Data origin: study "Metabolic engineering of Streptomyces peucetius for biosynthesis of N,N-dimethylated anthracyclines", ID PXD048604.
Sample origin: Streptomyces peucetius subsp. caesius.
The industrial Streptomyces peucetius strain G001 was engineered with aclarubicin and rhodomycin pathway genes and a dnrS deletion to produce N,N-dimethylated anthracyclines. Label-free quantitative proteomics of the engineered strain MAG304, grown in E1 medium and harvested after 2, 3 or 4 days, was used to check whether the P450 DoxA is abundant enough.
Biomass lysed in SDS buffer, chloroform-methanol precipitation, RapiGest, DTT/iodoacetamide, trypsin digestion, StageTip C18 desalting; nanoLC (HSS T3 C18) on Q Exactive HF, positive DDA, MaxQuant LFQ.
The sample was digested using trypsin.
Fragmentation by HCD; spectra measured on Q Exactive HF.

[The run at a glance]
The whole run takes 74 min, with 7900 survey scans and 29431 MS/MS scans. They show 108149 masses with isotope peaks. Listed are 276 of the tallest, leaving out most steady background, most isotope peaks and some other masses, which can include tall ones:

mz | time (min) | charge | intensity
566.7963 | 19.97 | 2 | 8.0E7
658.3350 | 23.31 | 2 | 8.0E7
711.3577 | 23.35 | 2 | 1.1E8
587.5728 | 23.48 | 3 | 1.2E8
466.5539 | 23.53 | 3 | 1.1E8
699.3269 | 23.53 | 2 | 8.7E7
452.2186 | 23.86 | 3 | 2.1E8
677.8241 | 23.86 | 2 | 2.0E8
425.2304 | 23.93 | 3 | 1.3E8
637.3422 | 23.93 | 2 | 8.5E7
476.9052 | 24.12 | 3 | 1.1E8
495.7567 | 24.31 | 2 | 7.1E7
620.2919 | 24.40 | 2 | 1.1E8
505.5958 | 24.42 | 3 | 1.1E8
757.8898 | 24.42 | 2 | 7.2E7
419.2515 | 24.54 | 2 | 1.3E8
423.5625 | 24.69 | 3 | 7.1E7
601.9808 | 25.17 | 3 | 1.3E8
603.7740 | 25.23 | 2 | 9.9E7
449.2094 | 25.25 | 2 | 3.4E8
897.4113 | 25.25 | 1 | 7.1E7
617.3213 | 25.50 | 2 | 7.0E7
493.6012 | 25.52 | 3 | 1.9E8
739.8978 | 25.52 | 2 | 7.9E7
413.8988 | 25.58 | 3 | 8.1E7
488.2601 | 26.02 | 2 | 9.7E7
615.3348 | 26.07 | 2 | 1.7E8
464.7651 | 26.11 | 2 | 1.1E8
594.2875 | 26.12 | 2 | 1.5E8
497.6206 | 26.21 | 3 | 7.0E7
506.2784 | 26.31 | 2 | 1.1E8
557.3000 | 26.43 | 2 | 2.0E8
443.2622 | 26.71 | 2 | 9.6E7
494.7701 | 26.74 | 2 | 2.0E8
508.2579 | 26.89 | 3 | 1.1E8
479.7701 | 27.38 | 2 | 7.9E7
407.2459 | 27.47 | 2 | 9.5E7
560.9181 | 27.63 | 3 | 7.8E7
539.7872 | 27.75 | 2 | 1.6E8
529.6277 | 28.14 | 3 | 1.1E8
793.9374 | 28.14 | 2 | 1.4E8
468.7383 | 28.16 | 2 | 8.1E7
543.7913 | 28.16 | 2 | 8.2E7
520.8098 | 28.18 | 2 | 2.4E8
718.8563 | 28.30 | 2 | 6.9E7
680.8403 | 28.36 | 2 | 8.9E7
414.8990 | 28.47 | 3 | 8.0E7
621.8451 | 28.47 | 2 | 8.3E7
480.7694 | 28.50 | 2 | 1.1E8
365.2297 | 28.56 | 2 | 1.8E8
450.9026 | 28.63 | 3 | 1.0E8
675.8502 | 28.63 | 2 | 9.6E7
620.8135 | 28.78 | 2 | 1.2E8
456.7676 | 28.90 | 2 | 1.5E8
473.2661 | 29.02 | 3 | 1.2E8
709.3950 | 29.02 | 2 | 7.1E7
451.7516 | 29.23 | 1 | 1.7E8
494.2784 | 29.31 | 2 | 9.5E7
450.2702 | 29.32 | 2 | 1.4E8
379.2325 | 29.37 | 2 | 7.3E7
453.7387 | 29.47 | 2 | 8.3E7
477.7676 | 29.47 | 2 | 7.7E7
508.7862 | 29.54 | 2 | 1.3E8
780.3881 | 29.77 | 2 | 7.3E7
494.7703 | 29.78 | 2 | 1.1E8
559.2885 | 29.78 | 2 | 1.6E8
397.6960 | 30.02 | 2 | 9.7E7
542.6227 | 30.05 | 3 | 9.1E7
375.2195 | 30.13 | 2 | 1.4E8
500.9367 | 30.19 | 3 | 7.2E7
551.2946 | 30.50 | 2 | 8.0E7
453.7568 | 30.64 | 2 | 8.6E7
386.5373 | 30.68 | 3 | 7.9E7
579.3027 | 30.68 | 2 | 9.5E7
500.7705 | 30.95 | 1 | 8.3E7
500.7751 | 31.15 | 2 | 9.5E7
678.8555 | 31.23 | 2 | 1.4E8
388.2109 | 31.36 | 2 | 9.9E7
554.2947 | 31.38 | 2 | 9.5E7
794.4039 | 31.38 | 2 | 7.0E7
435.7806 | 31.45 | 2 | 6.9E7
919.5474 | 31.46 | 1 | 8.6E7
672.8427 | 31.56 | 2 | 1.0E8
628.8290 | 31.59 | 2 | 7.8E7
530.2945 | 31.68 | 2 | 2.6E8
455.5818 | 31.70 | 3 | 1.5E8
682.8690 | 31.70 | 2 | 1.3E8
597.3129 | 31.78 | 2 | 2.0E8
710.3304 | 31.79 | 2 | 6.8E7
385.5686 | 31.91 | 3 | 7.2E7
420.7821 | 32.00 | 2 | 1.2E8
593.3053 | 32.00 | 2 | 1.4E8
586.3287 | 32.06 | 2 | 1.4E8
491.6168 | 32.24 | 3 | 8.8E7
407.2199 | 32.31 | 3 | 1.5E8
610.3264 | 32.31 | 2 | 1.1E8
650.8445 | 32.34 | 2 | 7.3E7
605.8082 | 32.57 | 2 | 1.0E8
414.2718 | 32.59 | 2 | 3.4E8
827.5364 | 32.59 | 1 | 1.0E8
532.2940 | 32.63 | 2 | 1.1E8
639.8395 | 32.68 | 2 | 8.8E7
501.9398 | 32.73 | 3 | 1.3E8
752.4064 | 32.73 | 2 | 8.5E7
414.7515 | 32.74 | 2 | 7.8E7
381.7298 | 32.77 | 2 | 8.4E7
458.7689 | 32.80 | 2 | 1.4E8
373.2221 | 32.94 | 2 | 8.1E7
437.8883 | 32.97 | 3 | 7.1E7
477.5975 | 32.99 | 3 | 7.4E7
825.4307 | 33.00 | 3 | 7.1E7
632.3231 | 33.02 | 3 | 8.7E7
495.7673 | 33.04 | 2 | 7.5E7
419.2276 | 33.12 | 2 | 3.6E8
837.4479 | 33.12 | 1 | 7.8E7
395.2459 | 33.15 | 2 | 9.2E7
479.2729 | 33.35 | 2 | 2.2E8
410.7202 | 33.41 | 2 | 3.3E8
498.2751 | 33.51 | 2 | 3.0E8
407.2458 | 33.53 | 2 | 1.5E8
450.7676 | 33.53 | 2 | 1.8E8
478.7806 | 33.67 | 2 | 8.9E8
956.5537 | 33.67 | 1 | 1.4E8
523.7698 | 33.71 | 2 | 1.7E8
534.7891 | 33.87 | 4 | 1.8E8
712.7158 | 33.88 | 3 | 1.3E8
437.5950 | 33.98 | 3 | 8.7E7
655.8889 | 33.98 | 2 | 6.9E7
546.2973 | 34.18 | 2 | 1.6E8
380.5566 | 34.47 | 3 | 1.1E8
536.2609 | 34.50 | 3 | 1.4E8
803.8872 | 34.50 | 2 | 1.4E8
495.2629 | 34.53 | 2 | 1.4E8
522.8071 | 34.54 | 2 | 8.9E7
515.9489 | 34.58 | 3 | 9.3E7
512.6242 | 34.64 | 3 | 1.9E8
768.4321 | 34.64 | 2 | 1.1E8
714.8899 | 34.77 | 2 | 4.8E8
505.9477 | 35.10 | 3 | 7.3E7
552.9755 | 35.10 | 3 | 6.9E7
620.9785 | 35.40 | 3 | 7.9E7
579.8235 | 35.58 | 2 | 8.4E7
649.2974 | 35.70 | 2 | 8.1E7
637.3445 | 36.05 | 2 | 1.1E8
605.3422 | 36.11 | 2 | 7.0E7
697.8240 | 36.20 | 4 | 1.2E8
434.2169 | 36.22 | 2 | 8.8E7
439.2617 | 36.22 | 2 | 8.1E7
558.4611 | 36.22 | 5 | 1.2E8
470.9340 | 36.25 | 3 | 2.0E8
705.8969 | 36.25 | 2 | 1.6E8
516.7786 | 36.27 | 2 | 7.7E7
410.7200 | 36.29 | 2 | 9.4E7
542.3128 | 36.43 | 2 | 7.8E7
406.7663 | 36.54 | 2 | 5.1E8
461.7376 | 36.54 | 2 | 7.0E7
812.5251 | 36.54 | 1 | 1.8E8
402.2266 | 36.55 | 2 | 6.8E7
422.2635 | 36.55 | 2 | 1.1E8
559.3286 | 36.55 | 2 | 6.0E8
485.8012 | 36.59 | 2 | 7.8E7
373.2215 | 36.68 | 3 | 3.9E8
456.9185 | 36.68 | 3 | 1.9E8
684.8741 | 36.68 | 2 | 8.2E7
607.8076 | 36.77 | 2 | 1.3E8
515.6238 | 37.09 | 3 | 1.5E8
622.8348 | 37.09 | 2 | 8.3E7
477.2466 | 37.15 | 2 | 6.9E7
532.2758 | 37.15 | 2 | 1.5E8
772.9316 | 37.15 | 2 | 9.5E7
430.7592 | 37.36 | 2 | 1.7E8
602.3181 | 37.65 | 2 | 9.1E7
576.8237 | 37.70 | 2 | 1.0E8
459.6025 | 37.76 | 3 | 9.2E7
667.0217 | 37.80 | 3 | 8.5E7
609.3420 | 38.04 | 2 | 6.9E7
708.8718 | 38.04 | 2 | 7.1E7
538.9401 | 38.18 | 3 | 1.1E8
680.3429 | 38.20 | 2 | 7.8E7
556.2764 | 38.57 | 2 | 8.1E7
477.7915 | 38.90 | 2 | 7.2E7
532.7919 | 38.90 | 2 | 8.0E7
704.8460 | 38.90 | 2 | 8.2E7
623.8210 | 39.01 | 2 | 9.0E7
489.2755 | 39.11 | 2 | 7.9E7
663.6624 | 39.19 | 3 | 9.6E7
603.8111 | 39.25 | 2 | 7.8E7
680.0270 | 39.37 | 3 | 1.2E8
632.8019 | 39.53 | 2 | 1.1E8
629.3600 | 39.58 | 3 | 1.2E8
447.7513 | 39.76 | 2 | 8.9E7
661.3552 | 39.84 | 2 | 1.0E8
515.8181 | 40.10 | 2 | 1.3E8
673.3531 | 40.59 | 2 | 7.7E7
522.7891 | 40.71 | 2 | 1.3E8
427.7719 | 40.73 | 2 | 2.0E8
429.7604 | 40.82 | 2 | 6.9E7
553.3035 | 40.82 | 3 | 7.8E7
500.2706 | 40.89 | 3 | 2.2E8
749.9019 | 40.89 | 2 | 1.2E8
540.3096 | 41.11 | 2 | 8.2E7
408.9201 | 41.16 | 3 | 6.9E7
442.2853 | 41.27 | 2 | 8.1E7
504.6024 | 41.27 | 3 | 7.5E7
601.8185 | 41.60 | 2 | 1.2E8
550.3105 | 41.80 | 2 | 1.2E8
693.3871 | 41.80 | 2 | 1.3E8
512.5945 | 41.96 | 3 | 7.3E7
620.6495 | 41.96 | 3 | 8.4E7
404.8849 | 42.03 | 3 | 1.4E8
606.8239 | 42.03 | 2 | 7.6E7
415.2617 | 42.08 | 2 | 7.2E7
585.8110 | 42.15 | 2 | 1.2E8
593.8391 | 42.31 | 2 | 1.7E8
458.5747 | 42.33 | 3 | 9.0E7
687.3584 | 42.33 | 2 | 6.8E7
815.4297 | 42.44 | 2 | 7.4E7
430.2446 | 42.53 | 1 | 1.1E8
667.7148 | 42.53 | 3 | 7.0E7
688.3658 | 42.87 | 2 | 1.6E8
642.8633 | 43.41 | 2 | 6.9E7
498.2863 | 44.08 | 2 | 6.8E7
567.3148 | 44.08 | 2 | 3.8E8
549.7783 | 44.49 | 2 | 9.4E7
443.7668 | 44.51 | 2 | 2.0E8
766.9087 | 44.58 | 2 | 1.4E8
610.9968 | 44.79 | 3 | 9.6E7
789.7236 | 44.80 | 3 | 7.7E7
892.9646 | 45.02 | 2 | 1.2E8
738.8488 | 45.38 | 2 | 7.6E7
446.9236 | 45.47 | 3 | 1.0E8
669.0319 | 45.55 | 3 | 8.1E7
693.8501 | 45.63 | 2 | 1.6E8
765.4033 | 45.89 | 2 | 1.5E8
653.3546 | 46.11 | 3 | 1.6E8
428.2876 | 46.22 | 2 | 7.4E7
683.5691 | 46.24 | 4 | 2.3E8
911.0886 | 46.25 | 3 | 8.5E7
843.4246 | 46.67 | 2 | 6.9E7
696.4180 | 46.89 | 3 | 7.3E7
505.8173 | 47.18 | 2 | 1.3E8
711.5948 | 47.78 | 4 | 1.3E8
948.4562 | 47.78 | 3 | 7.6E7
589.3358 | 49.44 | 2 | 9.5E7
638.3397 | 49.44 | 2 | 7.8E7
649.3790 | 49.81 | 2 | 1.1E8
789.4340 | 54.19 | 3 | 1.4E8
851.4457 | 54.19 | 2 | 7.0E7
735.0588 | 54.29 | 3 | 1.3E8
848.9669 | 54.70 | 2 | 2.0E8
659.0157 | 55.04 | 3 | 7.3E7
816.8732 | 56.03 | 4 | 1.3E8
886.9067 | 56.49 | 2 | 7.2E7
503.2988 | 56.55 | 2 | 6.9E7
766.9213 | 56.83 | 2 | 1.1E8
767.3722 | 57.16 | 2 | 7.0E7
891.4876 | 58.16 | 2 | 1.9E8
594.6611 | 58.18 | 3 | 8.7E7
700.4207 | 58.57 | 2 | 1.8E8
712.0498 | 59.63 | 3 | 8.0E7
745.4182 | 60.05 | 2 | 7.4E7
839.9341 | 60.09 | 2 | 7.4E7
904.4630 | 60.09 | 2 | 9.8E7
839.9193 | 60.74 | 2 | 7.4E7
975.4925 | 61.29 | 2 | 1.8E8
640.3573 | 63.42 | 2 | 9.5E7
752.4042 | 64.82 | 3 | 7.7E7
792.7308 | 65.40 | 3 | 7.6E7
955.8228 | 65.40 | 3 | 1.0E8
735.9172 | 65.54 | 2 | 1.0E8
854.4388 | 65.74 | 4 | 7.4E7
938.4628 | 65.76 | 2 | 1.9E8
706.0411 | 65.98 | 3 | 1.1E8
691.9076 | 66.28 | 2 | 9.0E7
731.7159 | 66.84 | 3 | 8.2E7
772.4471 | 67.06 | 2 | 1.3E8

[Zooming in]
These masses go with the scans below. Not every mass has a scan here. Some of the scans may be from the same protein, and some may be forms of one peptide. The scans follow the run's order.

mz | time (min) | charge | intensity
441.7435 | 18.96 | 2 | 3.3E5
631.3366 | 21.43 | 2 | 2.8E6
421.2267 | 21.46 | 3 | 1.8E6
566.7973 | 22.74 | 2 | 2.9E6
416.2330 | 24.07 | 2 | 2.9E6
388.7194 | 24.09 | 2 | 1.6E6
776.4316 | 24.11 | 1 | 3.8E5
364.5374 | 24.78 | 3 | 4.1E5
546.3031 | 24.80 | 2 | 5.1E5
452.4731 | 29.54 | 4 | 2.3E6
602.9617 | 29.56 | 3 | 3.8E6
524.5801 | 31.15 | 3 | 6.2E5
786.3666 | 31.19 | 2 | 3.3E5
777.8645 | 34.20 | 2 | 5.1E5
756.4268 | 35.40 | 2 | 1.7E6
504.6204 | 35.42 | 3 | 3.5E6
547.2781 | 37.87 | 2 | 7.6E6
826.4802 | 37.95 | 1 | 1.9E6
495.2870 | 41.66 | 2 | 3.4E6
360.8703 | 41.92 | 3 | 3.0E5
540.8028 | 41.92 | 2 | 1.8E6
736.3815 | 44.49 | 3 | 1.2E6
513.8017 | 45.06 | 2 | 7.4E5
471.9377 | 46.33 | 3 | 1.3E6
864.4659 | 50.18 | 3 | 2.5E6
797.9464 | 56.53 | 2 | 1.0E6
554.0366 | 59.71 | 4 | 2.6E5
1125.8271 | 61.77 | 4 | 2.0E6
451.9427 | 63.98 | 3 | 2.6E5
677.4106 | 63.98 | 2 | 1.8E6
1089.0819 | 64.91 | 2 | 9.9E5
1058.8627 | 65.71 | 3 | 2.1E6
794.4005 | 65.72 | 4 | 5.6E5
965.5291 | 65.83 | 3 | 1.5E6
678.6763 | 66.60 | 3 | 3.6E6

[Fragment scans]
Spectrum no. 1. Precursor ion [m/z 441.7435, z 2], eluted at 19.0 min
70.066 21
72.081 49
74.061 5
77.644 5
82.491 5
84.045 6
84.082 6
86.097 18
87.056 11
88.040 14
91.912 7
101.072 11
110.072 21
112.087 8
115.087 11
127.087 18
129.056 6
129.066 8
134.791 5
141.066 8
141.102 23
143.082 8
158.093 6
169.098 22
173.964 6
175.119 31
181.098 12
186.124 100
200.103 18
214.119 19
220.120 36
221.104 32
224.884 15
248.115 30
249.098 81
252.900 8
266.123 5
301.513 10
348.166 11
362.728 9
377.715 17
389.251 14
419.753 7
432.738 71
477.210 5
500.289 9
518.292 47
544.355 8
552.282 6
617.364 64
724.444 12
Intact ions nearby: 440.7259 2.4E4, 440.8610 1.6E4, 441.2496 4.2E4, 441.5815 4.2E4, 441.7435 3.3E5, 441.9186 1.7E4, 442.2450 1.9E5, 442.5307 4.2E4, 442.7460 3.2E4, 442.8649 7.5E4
ID: QHVELTR - 0.99
Ion assignments: 175.119 y1, 389.251 y3, 518.292 y4, 617.364 y5, 377.715 y6^2+, 266.123 b2, 158.093 y1-17, 500.289 y4-18, 248.115 b2-18, 249.098 b2-17, 348.166 b3-17, 477.210 b4-17, 101.072 a1, 432.738 precursor-18^2+, 72.081 imm(V), 74.061 imm(T), 84.045 imm(E-18), 86.097 imm(L/I), 110.072 imm(H), 112.087 imm(R-17)

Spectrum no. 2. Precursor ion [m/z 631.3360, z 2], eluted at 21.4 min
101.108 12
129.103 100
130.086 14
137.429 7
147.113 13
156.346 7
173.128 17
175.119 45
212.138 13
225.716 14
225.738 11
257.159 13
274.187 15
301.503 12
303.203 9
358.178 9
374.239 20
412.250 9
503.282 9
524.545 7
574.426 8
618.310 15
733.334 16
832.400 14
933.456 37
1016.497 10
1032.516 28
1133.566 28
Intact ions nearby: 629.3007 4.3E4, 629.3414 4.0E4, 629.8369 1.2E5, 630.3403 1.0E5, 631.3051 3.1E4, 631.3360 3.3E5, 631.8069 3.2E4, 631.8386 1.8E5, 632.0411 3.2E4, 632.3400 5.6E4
ID: KTVTVDDEAGVK - 0.99
Ion assignments: 147.113 y1, 303.203 y3, 374.239 y4, 503.282 y5, 618.310 y6, 733.334 y7, 832.400 y8, 933.456 y9, 1032.516 y10, 1133.566 y11, 1016.497 b10, 129.103 y1-18, 130.086 y1-17, 212.138 b2-18, 412.250 b4-18, 101.108 a1

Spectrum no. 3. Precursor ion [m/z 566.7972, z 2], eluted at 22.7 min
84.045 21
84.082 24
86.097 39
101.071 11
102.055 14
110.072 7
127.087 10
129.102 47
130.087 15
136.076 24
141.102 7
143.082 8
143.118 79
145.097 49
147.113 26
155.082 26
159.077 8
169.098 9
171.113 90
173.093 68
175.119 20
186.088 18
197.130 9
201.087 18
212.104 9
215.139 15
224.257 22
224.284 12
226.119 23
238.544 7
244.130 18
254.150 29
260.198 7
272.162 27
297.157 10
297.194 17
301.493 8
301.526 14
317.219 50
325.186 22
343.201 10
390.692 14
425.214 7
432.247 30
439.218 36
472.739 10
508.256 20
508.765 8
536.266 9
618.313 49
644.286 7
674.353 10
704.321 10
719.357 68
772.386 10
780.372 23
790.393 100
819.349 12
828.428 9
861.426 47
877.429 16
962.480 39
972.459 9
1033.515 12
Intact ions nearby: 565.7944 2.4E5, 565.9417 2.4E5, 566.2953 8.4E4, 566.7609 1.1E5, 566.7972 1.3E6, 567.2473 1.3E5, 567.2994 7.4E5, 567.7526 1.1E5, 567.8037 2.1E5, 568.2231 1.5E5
ID: VATAATGEDGLK - 0.99
Ion assignments: 147.113 y1, 260.198 y2, 317.219 y3, 432.247 y4, 618.313 y6, 719.357 y7, 790.393 y8, 861.426 y9, 962.480 y10, 1033.515 y11, 171.113 b2, 272.162 b3, 343.201 b4, 129.102 y1-18, 130.087 y1-17, 772.386 y8-18, 472.739 y10-18^2+, 508.256 y11-18^2+, 254.150 b3-18, 325.186 b4-18, 143.118 a2, 143.082 int(AA), 145.097 int(AT-28), 155.082 int(AT-18), 159.077 int(TG), 173.093 int(AT), 226.119 int(ATA-18), 244.130 int(ATA), 84.045 imm(E-18), 84.082 imm(K-17), 86.097 imm(L/I), 102.055 imm(E)

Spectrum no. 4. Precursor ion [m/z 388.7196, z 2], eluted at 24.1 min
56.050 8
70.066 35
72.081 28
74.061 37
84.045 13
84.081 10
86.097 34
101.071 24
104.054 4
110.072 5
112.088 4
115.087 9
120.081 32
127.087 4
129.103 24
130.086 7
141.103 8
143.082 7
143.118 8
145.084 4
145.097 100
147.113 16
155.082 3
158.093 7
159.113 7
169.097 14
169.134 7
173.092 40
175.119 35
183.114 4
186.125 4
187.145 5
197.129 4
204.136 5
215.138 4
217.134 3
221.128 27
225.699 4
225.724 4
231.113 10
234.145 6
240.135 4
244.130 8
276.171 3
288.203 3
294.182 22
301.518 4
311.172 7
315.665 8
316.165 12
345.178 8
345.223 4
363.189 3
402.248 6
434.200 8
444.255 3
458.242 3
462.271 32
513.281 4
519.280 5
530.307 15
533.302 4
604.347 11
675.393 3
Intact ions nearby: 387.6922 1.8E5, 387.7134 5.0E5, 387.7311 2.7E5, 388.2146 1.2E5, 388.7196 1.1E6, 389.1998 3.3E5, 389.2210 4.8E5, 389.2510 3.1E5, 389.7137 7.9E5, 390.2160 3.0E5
ID: TAAAPAFK - 0.99
Ion assignments: 147.113 y1, 294.182 y2, 462.271 y4, 604.347 y6, 173.092 b2, 244.130 b3, 129.103 y1-18, 130.086 y1-17, 276.171 y2-18, 155.082 b2-18, 74.061 a1, 145.097 a2, 115.087 int(AA-28), 141.103 int(AP-28), 143.082 int(AA), 169.097 int(AP), 240.135 int(AAP), 311.172 int(AAAP), 316.165 int(PAF), 70.066 imm(P), 84.081 imm(K-17), 120.081 imm(F)

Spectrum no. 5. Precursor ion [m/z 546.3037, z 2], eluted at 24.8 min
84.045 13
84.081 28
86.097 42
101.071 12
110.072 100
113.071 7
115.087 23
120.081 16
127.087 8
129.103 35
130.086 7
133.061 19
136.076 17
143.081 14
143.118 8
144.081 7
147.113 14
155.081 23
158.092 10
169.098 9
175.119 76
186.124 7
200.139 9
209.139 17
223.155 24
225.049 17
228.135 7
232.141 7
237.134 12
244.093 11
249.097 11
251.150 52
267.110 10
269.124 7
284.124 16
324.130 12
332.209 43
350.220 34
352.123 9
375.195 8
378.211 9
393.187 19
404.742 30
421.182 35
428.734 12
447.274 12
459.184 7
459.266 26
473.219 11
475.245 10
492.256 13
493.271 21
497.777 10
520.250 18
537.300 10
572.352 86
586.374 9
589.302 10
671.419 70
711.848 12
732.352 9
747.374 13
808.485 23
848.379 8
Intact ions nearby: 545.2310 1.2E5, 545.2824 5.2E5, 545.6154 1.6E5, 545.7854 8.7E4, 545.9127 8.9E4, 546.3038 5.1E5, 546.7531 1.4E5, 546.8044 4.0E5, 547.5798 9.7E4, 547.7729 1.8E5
ID: PGEHVLANVR - 0.99
Ion assignments: 175.119 y1, 459.266 y4, 572.352 y5, 671.419 y6, 808.485 y7, 404.742 y7^2+, 497.777 y9^2+, 155.081 b2, 284.124 b3, 421.182 b4, 520.250 b5, 158.092 y1-17, 127.087 a2, 393.187 a4, 492.256 a5, 537.300 precursor-18^2+, 209.139 int(HV-28), 237.134 int(HV), 249.097 int(EH-18), 267.110 int(EH), 324.130 int(GEH), 350.220 int(HVL), 84.045 imm(E-18), 86.097 imm(L/I), 110.072 imm(H)

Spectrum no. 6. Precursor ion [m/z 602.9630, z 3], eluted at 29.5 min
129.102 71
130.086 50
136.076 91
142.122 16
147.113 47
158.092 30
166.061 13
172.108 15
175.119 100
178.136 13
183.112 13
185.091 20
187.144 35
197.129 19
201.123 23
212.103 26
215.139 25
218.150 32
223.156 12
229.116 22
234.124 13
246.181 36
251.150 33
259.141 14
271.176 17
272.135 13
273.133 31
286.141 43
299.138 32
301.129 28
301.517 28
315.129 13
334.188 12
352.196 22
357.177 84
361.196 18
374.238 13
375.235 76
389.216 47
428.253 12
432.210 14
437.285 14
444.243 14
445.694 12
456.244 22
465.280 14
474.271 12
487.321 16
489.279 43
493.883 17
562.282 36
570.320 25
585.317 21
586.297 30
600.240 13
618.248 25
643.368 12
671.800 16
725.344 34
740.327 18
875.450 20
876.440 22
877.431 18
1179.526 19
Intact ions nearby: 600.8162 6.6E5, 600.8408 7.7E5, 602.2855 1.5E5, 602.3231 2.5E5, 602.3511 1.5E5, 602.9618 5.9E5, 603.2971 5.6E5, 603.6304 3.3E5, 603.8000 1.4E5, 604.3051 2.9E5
ID: LTLHYTTDHYGEGTAK - 0.99
Ion assignments: 147.113 y1, 218.150 y2, 562.282 y6, 725.344 y7, 1179.526 y11, 671.800 y12^2+, 740.327 y13^2+, 215.139 b2, 465.280 b4, 129.102 y1-18, 130.086 y1-17, 201.123 y2-17, 273.133 y6-17^2+, 197.129 b2-18, 187.144 a2, 437.285 a4, 334.188 int(TLH-18), 352.196 int(TLH), 136.076 imm(Y)

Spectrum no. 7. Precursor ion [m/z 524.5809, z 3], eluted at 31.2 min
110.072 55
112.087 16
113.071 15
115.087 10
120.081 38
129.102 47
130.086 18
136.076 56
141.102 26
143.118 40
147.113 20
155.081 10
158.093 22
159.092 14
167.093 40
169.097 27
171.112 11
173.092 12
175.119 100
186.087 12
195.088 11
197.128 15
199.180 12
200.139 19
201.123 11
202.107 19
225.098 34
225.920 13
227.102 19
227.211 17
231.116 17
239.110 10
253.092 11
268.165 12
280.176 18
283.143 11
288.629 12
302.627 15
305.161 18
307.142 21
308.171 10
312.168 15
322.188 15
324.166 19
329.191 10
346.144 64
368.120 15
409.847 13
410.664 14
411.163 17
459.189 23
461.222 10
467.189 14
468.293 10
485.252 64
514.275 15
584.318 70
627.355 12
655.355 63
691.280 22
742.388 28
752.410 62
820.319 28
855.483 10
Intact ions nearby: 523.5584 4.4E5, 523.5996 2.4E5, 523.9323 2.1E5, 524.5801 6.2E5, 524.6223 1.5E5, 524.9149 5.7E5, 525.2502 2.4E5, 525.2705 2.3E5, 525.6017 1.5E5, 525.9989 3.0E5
ID: SHVHDDEPAVYFR - 0.99
Ion assignments: 175.119 y1, 322.188 y2, 485.252 y3, 584.318 y4, 655.355 y5, 752.410 y6, 225.098 b2, 324.166 b3, 461.222 b4, 231.116 b4^2+, 288.629 b5^2+, 691.280 b6, 346.144 b6^2+, 820.319 b7, 410.664 b7^2+, 459.189 b8^2+, 158.093 y1-17, 305.161 y2-17, 141.102 int(PA-28), 143.118 int(AV-28), 169.097 int(PA), 171.112 int(AV), 227.102 int(EP), 253.092 int(HD), 268.165 int(PAV), 368.120 int(HDD), 467.189 int(VHDD), 110.072 imm(H), 112.087 imm(R-17), 120.081 imm(F), 136.076 imm(Y)

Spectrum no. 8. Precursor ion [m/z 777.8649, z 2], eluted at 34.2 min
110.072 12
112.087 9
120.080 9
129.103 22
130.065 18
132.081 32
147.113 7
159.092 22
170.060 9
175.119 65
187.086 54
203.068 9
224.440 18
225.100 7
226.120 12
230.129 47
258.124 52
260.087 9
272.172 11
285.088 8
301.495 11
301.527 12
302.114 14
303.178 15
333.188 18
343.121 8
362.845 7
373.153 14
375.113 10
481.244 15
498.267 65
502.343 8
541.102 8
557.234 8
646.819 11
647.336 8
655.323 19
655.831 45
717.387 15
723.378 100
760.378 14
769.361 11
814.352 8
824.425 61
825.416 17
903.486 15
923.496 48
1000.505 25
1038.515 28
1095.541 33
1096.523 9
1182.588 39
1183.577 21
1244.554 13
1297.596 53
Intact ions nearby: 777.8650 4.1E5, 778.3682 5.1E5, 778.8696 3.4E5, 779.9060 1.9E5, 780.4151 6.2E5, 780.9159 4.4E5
ID: AWDSGDVTPQPPER - 0.99
Ion assignments: 175.119 y1, 498.267 y4, 723.378 y6, 824.425 y7, 923.496 y8, 1038.515 y9, 1095.541 y10, 1182.588 y11, 1297.596 y12, 258.124 b2, 373.153 b3, 481.244 y4-17, 230.129 a2, 203.068 int(DS), 226.120 int(PQ), 260.087 int(DSG), 302.114 int(WD), 375.113 int(DSGD), 112.087 imm(R-17), 159.092 imm(W)

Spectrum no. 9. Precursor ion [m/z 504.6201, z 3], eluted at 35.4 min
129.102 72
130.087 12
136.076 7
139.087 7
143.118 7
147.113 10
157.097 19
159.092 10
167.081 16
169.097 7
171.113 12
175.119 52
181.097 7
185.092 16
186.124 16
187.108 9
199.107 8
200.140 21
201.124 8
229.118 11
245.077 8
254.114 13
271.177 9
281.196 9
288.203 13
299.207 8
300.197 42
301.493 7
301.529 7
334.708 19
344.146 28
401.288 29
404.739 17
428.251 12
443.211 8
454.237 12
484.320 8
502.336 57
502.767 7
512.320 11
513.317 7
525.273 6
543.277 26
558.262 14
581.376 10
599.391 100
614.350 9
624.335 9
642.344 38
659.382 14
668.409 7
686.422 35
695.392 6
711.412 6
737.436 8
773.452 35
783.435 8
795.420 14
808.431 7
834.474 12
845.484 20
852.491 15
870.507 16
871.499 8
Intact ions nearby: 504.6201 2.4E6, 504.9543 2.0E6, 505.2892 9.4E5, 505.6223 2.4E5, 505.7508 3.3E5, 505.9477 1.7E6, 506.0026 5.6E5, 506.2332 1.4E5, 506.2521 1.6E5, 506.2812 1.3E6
ID: AKVEDVPSSPTLIR - 0.99
Ion assignments: 175.119 y1, 288.203 y2, 401.288 y3, 502.336 y4, 599.391 y5, 300.197 y5^2+, 686.422 y6, 773.452 y7, 870.507 y8, 200.140 b2, 299.207 b3, 428.251 b4, 543.277 b5, 642.344 b6, 271.177 y2-17, 484.320 y4-18, 581.376 y5-18, 668.409 y6-18, 334.708 y6-18^2+, 852.491 y8-18, 281.196 b3-18, 525.273 b5-18, 624.335 b6-18, 614.350 a6, 157.097 int(PS-28), 167.081 int(PS-18), 171.113 int(PT-28), 181.097 int(PT-18), 185.092 int(PS), 199.107 int(PT), 201.124 int(VE-28), 229.118 int(VE), 245.077 int(ED), 344.146 int(VED), 443.211 int(VEDV)

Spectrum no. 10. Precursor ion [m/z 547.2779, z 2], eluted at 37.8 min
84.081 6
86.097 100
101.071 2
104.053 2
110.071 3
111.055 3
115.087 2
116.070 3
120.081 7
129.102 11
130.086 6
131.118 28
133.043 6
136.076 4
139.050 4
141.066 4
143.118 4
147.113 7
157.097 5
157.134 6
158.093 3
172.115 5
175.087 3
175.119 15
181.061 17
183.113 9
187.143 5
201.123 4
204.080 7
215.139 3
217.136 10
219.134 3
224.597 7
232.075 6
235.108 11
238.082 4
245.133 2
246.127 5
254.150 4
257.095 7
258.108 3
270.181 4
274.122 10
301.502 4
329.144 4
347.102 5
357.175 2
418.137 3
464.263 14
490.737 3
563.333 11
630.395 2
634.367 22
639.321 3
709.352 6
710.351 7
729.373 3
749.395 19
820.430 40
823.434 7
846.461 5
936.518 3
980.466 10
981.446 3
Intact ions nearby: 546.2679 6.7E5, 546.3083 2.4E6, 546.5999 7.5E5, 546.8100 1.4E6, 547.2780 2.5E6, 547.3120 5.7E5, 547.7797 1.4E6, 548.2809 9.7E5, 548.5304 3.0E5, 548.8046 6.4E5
ID: IC(cam)ADAVAFAR - 0.99
Ion assignments: 175.119 y1, 464.263 y4, 563.333 y5, 634.367 y6, 749.395 y7, 820.430 y8, 980.466 y9, 490.737 y9^2+, 274.122 b2, 158.093 y1-17, 246.127 a2, 204.080 int(C(cam)A-28), 232.075 int(C(cam)A), 258.108 int(ADA), 347.102 int(C(cam)AD), 357.175 int(ADAV), 418.137 int(C(cam)ADA), 86.097 imm(L/I), 120.081 imm(F), 133.043 imm(C(cam))

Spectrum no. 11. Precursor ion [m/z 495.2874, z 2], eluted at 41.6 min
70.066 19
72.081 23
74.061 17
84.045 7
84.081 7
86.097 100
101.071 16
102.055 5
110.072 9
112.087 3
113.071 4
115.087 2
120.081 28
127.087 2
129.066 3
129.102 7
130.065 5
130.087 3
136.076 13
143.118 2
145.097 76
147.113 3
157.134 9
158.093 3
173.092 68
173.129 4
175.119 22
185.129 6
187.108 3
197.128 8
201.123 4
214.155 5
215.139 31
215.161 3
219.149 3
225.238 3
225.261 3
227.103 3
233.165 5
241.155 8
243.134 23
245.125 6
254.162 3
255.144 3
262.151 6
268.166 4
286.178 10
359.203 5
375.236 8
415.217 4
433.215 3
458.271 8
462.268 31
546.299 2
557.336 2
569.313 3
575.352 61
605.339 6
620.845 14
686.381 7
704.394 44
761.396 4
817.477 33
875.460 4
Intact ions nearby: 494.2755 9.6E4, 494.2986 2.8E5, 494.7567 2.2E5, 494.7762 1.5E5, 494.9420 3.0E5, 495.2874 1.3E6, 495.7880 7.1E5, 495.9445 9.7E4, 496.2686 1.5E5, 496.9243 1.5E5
ID: TALELSLSR - 0.99
Ion assignments: 175.119 y1, 262.151 y2, 375.236 y3, 462.268 y4, 575.352 y5, 704.394 y6, 817.477 y7, 173.092 b2, 286.178 b3, 415.217 b4, 158.093 y1-17, 245.125 y2-17, 557.336 y5-18, 686.381 y6-18, 268.166 b3-18, 74.061 a1, 145.097 a2, 157.134 int(AL-28), 173.129 int(LS-28), 185.129 int(AL), 201.123 int(LS), 215.139 int(LE-28), 243.134 int(LE), 84.045 imm(E-18), 86.097 imm(L/I), 102.055 imm(E), 112.087 imm(R-17)

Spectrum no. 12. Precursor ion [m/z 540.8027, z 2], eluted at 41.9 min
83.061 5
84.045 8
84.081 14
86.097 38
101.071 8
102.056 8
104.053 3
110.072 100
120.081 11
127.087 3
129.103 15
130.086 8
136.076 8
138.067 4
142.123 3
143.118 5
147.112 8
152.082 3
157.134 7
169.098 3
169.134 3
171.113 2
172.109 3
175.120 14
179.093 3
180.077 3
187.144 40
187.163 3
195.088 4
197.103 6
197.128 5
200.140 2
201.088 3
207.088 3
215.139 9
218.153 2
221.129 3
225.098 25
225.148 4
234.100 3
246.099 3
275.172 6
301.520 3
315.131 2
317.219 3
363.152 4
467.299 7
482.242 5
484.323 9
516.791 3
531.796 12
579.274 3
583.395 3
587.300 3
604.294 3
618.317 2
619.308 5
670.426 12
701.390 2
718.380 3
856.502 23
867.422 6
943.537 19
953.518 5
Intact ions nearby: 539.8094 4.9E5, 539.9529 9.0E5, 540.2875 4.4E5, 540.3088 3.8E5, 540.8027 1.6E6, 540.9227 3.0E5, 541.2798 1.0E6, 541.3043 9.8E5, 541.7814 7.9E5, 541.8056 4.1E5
ID: HSWSVPVLR - 0.99
Ion assignments: 175.120 y1, 484.323 y4, 583.395 y5, 670.426 y6, 856.502 y7, 943.537 y8, 225.098 b2, 467.299 y4-17, 207.088 b2-18, 579.274 b5-18, 197.103 a2, 531.796 precursor-18^2+, 169.134 int(VP-28), 197.128 int(VP), 86.097 imm(L/I), 110.072 imm(H)

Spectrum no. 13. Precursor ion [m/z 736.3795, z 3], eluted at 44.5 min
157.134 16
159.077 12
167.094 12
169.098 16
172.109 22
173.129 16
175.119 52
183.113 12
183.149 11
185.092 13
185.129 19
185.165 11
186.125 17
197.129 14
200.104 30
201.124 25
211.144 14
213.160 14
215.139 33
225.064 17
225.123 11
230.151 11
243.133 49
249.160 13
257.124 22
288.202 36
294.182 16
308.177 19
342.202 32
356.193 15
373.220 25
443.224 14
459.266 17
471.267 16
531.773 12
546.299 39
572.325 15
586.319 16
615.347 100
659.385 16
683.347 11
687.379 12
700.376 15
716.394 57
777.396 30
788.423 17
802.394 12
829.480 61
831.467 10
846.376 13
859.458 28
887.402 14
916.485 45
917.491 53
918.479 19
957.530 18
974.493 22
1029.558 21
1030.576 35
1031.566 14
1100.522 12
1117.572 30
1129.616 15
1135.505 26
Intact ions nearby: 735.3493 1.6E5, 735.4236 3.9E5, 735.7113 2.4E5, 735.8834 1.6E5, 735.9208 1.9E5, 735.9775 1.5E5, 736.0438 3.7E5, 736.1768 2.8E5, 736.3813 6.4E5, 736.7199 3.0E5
ID: SAMTVTKN(deam)GEDLQLTPTELR at M+2 - 0.90
Ion assignments: 175.119 y1, 288.202 y2, 615.347 y5, 308.177 y5^2+, 716.394 y6, 829.480 y7, 957.530 y8, 159.077 b2, 1135.505 b11

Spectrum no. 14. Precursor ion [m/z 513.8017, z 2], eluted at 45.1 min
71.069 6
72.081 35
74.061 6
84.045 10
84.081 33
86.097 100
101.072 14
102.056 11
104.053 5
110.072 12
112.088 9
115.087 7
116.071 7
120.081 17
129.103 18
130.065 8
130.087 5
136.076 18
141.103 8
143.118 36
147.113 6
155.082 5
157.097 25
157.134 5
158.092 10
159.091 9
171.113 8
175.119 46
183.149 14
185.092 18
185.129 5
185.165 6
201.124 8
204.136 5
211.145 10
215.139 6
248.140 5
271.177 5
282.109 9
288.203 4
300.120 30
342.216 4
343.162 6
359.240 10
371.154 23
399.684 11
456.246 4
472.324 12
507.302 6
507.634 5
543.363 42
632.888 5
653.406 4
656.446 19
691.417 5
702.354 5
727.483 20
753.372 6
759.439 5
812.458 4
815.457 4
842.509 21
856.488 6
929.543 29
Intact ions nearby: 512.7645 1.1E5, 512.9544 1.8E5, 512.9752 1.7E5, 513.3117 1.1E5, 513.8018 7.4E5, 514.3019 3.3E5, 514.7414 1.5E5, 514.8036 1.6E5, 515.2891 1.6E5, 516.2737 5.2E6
ID: PSDAIALALR - 0.90
Ion assignments: 175.119 y1, 288.203 y2, 359.240 y3, 472.324 y4, 543.363 y5, 656.446 y6, 727.483 y7, 842.509 y8, 929.543 y9, 185.092 b2, 300.120 b3, 371.154 b4, 158.092 y1-17, 271.177 y2-17, 342.216 y3-17, 282.109 b3-18, 157.097 a2, 343.162 a4, 157.134 int(AI-28), 185.129 int(AI), 86.097 imm(L/I), 112.088 imm(R-17)

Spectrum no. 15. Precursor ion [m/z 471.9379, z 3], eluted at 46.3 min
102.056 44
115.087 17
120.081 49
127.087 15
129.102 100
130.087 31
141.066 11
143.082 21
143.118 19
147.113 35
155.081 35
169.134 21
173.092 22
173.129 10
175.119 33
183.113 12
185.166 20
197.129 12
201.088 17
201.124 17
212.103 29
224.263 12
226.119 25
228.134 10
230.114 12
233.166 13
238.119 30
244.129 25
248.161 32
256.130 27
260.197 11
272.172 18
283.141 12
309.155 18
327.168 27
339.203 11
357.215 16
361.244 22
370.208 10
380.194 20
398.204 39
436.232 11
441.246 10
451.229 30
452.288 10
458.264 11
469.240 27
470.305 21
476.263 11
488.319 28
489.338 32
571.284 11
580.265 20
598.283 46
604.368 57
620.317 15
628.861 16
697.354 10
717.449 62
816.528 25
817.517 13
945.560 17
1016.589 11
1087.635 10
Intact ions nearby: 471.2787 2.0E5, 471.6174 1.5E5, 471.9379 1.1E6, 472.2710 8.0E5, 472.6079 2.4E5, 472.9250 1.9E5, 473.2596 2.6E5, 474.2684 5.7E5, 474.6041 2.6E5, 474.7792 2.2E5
ID: PGTAAAEVLDKLTK - 0.90
Ion assignments: 147.113 y1, 248.161 y2, 361.244 y3, 489.338 y4, 604.368 y5, 717.449 y6, 816.528 y7, 945.560 y8, 1016.589 y9, 1087.635 y10, 155.081 b2, 256.130 b3, 327.168 b4, 398.204 b5, 469.240 b6, 598.283 b7, 697.354 b8, 129.102 y1-18, 130.087 y1-17, 238.119 b3-18, 309.155 b4-18, 380.194 b5-18, 451.229 b6-18, 580.265 b7-18, 127.087 a2, 228.134 a3, 370.208 a5, 441.246 a6, 115.087 int(AA-28), 143.082 int(AA), 173.092 int(TA), 201.088 int(AE), 212.103 int(GTA-18), 230.114 int(GTA), 244.129 int(DK), 357.215 int(LDK), 458.264 int(DKLT), 102.056 imm(E)

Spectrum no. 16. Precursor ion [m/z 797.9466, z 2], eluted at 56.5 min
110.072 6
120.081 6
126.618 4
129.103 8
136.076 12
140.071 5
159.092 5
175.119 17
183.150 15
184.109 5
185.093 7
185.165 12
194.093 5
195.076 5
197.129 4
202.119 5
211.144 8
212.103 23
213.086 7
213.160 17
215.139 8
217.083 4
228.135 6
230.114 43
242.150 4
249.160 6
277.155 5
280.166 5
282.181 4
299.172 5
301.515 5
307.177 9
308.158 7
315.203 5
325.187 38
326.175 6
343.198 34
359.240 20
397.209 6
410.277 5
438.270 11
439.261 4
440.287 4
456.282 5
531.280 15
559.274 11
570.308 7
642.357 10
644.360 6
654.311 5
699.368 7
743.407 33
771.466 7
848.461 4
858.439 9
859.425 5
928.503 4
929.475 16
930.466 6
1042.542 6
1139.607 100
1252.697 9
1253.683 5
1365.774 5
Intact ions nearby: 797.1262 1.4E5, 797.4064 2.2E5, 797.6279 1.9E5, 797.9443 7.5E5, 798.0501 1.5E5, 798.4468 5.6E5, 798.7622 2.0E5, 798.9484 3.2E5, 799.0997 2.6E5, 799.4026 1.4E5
ID: QTLLPLADTPADLAR - 0.99
Ion assignments: 175.119 y1, 359.240 y3, 642.357 y6, 743.407 y7, 858.439 y8, 929.475 y9, 1139.607 y11, 570.308 y11^2+, 1252.697 y12, 1365.774 y13, 230.114 b2, 343.198 b3, 456.282 b4, 212.103 b2-18, 213.086 b2-17, 325.187 b3-18, 326.175 b3-17, 438.270 b4-18, 202.119 a2, 315.203 a3, 183.150 int(LP-28), 197.129 int(TL-18), 211.144 int(LP), 215.139 int(TL), 217.083 int(DT), 282.181 int(PLA), 397.209 int(PLAD)

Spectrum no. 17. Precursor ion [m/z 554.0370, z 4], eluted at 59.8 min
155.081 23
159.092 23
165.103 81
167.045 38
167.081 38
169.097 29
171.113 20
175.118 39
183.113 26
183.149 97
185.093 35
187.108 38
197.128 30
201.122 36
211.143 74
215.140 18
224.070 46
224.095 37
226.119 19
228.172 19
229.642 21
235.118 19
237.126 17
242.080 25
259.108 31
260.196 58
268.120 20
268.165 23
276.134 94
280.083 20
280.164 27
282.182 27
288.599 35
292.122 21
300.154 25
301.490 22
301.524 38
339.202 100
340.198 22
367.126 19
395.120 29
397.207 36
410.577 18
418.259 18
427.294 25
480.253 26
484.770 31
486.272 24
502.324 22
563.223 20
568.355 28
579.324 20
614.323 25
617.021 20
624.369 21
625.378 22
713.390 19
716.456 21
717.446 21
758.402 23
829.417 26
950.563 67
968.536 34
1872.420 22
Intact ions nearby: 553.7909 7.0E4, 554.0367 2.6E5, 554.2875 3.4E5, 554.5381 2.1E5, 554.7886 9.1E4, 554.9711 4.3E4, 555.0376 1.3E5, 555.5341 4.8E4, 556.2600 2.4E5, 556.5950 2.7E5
ID: unassigned

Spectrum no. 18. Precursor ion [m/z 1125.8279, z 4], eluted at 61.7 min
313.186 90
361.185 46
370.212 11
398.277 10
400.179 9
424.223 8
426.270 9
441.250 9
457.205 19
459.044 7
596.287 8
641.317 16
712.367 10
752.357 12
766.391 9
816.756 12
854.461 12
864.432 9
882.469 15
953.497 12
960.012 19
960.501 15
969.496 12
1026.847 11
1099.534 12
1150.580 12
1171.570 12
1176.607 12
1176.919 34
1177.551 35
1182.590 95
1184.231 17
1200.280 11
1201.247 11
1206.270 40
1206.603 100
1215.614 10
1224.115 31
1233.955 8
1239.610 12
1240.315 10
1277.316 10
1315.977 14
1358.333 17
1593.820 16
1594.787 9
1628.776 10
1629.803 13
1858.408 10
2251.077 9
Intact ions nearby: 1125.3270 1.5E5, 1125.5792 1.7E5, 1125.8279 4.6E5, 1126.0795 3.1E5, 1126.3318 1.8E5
ID: unknown

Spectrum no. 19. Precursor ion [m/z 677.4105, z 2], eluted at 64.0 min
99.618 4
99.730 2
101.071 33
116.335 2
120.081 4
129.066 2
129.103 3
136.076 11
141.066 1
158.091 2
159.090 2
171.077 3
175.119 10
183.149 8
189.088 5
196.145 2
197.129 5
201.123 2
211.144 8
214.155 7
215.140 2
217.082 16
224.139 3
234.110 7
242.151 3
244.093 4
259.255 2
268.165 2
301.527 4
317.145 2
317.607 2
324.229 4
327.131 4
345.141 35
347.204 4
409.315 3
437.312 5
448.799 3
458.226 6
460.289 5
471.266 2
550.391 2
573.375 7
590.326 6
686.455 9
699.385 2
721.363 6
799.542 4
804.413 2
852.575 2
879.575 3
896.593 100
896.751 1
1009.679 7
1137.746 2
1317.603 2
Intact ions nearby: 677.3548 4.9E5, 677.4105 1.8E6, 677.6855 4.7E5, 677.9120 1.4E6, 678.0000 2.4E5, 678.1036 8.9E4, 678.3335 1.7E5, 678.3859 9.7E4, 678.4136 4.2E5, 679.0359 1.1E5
ID: TDQLPIILLTAR - 0.99
Ion assignments: 175.119 y1, 347.204 y3, 460.289 y4, 573.375 y5, 686.455 y6, 799.542 y7, 896.593 y8, 448.799 y8^2+, 1009.679 y9, 1137.746 y10, 217.082 b2, 345.141 b3, 458.226 b4, 158.091 y1-17, 879.575 y8-17, 327.131 b3-18, 189.088 a2, 317.145 a3, 183.149 int(LP-28), 197.129 int(LT-18), 211.144 int(LP), 214.155 int(QL-28), 215.140 int(LT), 242.151 int(QL), 244.093 int(DQ), 324.229 int(LPI), 437.312 int(LPII), 101.071 imm(Q)

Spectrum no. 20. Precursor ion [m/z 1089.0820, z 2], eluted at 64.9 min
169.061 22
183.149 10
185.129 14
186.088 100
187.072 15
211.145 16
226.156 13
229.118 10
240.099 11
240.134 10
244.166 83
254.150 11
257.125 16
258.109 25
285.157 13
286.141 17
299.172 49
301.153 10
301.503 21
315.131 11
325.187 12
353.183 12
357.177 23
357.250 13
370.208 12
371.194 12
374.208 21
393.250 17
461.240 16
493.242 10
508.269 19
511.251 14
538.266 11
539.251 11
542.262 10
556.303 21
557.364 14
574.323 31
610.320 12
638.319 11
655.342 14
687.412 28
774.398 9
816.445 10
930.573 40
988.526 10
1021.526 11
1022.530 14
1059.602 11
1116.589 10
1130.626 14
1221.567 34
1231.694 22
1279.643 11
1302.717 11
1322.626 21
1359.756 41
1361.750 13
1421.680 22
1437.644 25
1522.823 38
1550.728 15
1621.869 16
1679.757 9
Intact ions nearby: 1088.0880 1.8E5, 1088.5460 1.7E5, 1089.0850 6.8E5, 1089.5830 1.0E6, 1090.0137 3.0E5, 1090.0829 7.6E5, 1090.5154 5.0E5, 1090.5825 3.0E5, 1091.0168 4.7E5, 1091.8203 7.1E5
ID: GQIAGEVYGATAEPLYSLIPK - 0.99
Ion assignments: 244.166 y2, 357.250 y3, 557.364 y5, 930.573 y8, 1059.602 y9, 1231.694 y11, 1302.717 y12, 1359.756 y13, 1522.823 y14, 1621.869 y15, 186.088 b2, 299.172 b3, 370.208 b4, 655.342 b7, 226.156 y2-18, 169.061 b2-17, 353.183 b4-17, 538.266 b6-18, 539.251 b6-17, 638.319 b7-17, 183.149 int(PL-28), 185.129 int(IA), 187.072 int(GE), 211.145 int(PL), 229.118 int(EV), 240.099 int(AGE-18), 258.109 int(AGE), 286.141 int(GEV), 357.177 int(AGEV), 371.194 int(IAGE), 374.208 int(PLY), 461.240 int(PLYS), 574.323 int(PLYSL), 687.412 int(PLYSLI)
Probably co-isolated: TAQQAEIDTPC(cam)ELVDFWR [z=2] - 301.153 b3, 508.269 y3, 1221.567 y9, 1322.626 y10, 1437.644 y11, 1550.728 y12

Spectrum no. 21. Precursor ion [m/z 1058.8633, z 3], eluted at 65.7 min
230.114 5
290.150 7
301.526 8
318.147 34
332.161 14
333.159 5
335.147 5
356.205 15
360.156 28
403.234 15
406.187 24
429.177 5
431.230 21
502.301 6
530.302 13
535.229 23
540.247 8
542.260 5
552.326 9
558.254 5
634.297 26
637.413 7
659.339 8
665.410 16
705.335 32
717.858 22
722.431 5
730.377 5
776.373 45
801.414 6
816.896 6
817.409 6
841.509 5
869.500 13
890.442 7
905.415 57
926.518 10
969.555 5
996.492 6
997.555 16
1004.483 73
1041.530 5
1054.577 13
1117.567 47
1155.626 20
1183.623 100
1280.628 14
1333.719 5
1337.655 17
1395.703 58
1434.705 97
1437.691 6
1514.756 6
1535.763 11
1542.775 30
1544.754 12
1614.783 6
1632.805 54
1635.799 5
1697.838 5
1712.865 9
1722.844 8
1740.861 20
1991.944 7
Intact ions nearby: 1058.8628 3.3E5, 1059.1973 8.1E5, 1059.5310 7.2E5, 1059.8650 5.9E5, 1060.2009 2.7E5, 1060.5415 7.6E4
ID: AAGRPVIGFGAGEPDFPTPGYIVEAAVEAC(cam)R - 0.99
Ion assignments: 335.147 y2, 406.187 y3, 535.229 y4, 634.297 y5, 705.335 y6, 776.373 y7, 905.415 y8, 1004.483 y9, 1117.567 y10, 1280.628 y11, 1337.655 y12, 1434.705 y13, 717.858 y13^2+, 1535.763 y14, 1632.805 y15, 890.442 y16^2+, 1991.944 y18, 356.205 b4, 552.326 b6, 665.410 b7, 722.431 b8, 869.500 b9, 926.518 b10, 997.555 b11, 1054.577 b12, 1183.623 b13, 1395.703 b15, 1542.775 b16, 1740.861 b18, 1614.783 y15-18, 1722.844 b18-18, 637.413 a7, 841.509 a9, 1155.626 a13, 318.147 int(PGY), 360.156 int(PDF), 431.230 int(PGYI), 558.254 int(PDFPT), 659.339 int(PGYIVE)

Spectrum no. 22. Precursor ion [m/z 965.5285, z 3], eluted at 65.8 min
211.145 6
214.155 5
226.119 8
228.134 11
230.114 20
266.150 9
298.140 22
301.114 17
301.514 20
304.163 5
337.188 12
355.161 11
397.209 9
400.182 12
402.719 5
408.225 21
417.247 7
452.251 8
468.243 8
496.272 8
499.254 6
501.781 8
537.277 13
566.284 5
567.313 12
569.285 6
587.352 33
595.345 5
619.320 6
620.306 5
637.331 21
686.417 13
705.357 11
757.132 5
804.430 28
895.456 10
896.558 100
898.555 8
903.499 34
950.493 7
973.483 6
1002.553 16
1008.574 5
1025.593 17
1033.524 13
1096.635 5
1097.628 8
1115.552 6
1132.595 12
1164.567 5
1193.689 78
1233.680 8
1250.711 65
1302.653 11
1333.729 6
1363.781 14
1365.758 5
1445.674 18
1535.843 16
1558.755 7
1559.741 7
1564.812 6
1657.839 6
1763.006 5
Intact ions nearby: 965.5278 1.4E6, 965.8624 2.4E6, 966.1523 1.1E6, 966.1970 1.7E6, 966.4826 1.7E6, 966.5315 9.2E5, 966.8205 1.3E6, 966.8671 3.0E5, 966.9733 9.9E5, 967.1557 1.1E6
ID: TQPPAAAPEAVVVQGDLGPAEPLVGLIER - 0.99
Ion assignments: 304.163 y2, 417.247 y3, 587.352 y5, 686.417 y6, 896.558 y8, 1025.593 y9, 1096.635 y10, 1193.689 y11, 1250.711 y12, 1363.781 y13, 1535.843 y15, 230.114 b2, 566.284 b6, 637.331 b7, 1033.524 b11, 1132.595 b12, 1008.574 y9-17, 1233.680 y12-17, 619.320 b7-18, 620.306 b7-17, 211.145 int(PL), 226.119 int(QP), 228.134 int(VQ), 266.150 int(PPA), 298.140 int(APE), 301.114 int(QGD), 337.188 int(PPAA), 355.161 int(GPAE), 397.209 int(PEAV), 400.182 int(VQGD), 408.225 int(PPAAA), 595.345 int(PEAVVV)

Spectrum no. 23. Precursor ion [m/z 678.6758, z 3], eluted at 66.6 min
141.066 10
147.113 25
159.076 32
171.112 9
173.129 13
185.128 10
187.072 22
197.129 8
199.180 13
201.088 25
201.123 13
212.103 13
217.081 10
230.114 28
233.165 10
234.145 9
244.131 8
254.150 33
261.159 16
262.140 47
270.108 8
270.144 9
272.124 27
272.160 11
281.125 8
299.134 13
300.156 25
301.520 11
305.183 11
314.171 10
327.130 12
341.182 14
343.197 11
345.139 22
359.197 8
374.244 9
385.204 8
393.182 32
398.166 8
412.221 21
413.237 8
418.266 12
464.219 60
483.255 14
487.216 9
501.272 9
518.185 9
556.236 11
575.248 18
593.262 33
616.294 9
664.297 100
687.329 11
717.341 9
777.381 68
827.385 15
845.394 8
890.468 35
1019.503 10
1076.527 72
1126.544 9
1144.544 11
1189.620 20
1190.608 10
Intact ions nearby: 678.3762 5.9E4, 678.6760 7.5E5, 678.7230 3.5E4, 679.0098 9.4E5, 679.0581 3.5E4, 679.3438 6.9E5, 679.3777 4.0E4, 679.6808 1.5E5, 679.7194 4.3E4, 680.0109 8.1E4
ID: none found

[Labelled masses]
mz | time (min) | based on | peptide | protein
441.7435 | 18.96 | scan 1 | QHVELTR | -
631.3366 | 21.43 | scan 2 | KTVTVDDEAGVK | -
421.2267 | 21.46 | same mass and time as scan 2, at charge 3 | KTVTVDDEAGVK | -
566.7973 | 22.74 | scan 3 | VATAATGEDGLK | afsQ1
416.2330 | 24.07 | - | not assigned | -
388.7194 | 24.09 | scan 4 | TAAAPAFK | ABC transporter substrate-binding protein (A0ABY6I2M3)
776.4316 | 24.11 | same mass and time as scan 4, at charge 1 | TAAAPAFK | ABC transporter substrate-binding protein (A0ABY6I2M3)
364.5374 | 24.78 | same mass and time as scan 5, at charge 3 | PGEHVLANVR | -
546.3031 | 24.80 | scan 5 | PGEHVLANVR | -
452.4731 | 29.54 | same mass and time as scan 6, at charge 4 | LTLHYTTDHYGEGTAK | ABC transporter substrate-binding protein (A0ABY6I2M3)
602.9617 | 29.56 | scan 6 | LTLHYTTDHYGEGTAK | ABC transporter substrate-binding protein (A0ABY6I2M3)
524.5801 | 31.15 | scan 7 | SHVHDDEPAVYFR | -
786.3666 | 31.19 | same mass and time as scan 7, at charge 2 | SHVHDDEPAVYFR | -
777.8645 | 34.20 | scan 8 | AWDSGDVTPQPPER | -
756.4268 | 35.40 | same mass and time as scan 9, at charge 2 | AKVEDVPSSPTLIR | afsQ1
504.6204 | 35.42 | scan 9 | AKVEDVPSSPTLIR | afsQ1
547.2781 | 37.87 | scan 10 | IC(cam)ADAVAFAR | -
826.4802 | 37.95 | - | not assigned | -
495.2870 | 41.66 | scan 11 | TALELSLSR | afsQ1
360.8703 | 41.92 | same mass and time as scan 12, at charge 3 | HSWSVPVLR | -
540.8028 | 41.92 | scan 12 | HSWSVPVLR | -
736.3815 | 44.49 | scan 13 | SAMTVTKN(deam)GEDLQLTPTELR at M+2 | afsQ1
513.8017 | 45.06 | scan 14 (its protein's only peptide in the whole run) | PSDAIALALR | Bifunctional nuclease family protein (A0ABY6I1Z0) (rests on one peptide)
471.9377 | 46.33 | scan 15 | PGTAAAEVLDKLTK | -
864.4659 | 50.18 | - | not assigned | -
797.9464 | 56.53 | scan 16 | QTLLPLADTPADLAR | -
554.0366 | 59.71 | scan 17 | not assigned | -
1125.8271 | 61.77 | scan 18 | not assigned | -
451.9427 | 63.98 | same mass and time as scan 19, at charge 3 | TDQLPIILLTAR | afsQ1
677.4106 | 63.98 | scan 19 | TDQLPIILLTAR | afsQ1
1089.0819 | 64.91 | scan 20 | GQIAGEVYGATAEPLYSLIPK | ABC transporter substrate-binding protein (A0ABY6I2M3)
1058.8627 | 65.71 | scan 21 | AAGRPVIGFGAGEPDFPTPGYIVEAAVEAC(cam)R | -
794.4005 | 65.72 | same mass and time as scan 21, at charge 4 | AAGRPVIGFGAGEPDFPTPGYIVEAAVEAC(cam)R | -
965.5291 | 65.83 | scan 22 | TQPPAAAPEAVVVQGDLGPAEPLVGLIER | -
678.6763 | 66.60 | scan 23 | not assigned | -

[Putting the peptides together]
- Scans 3, 9, 11, 13 and 19: 5 peptides of Two-component system response regulator AfsQ1 (afsQ1, A0ABY6IHY3). These scans cover residues 15-23, 28-39, 70-81, 137-156 and 199-212 of its 225 residues.
- Scans 4, 6 and 20: 3 peptides of ABC transporter substrate-binding protein (OGH68_06925, A0ABY6I2M3). These scans cover residues 316-336, 372-387 and 474-481 of its 533 residues.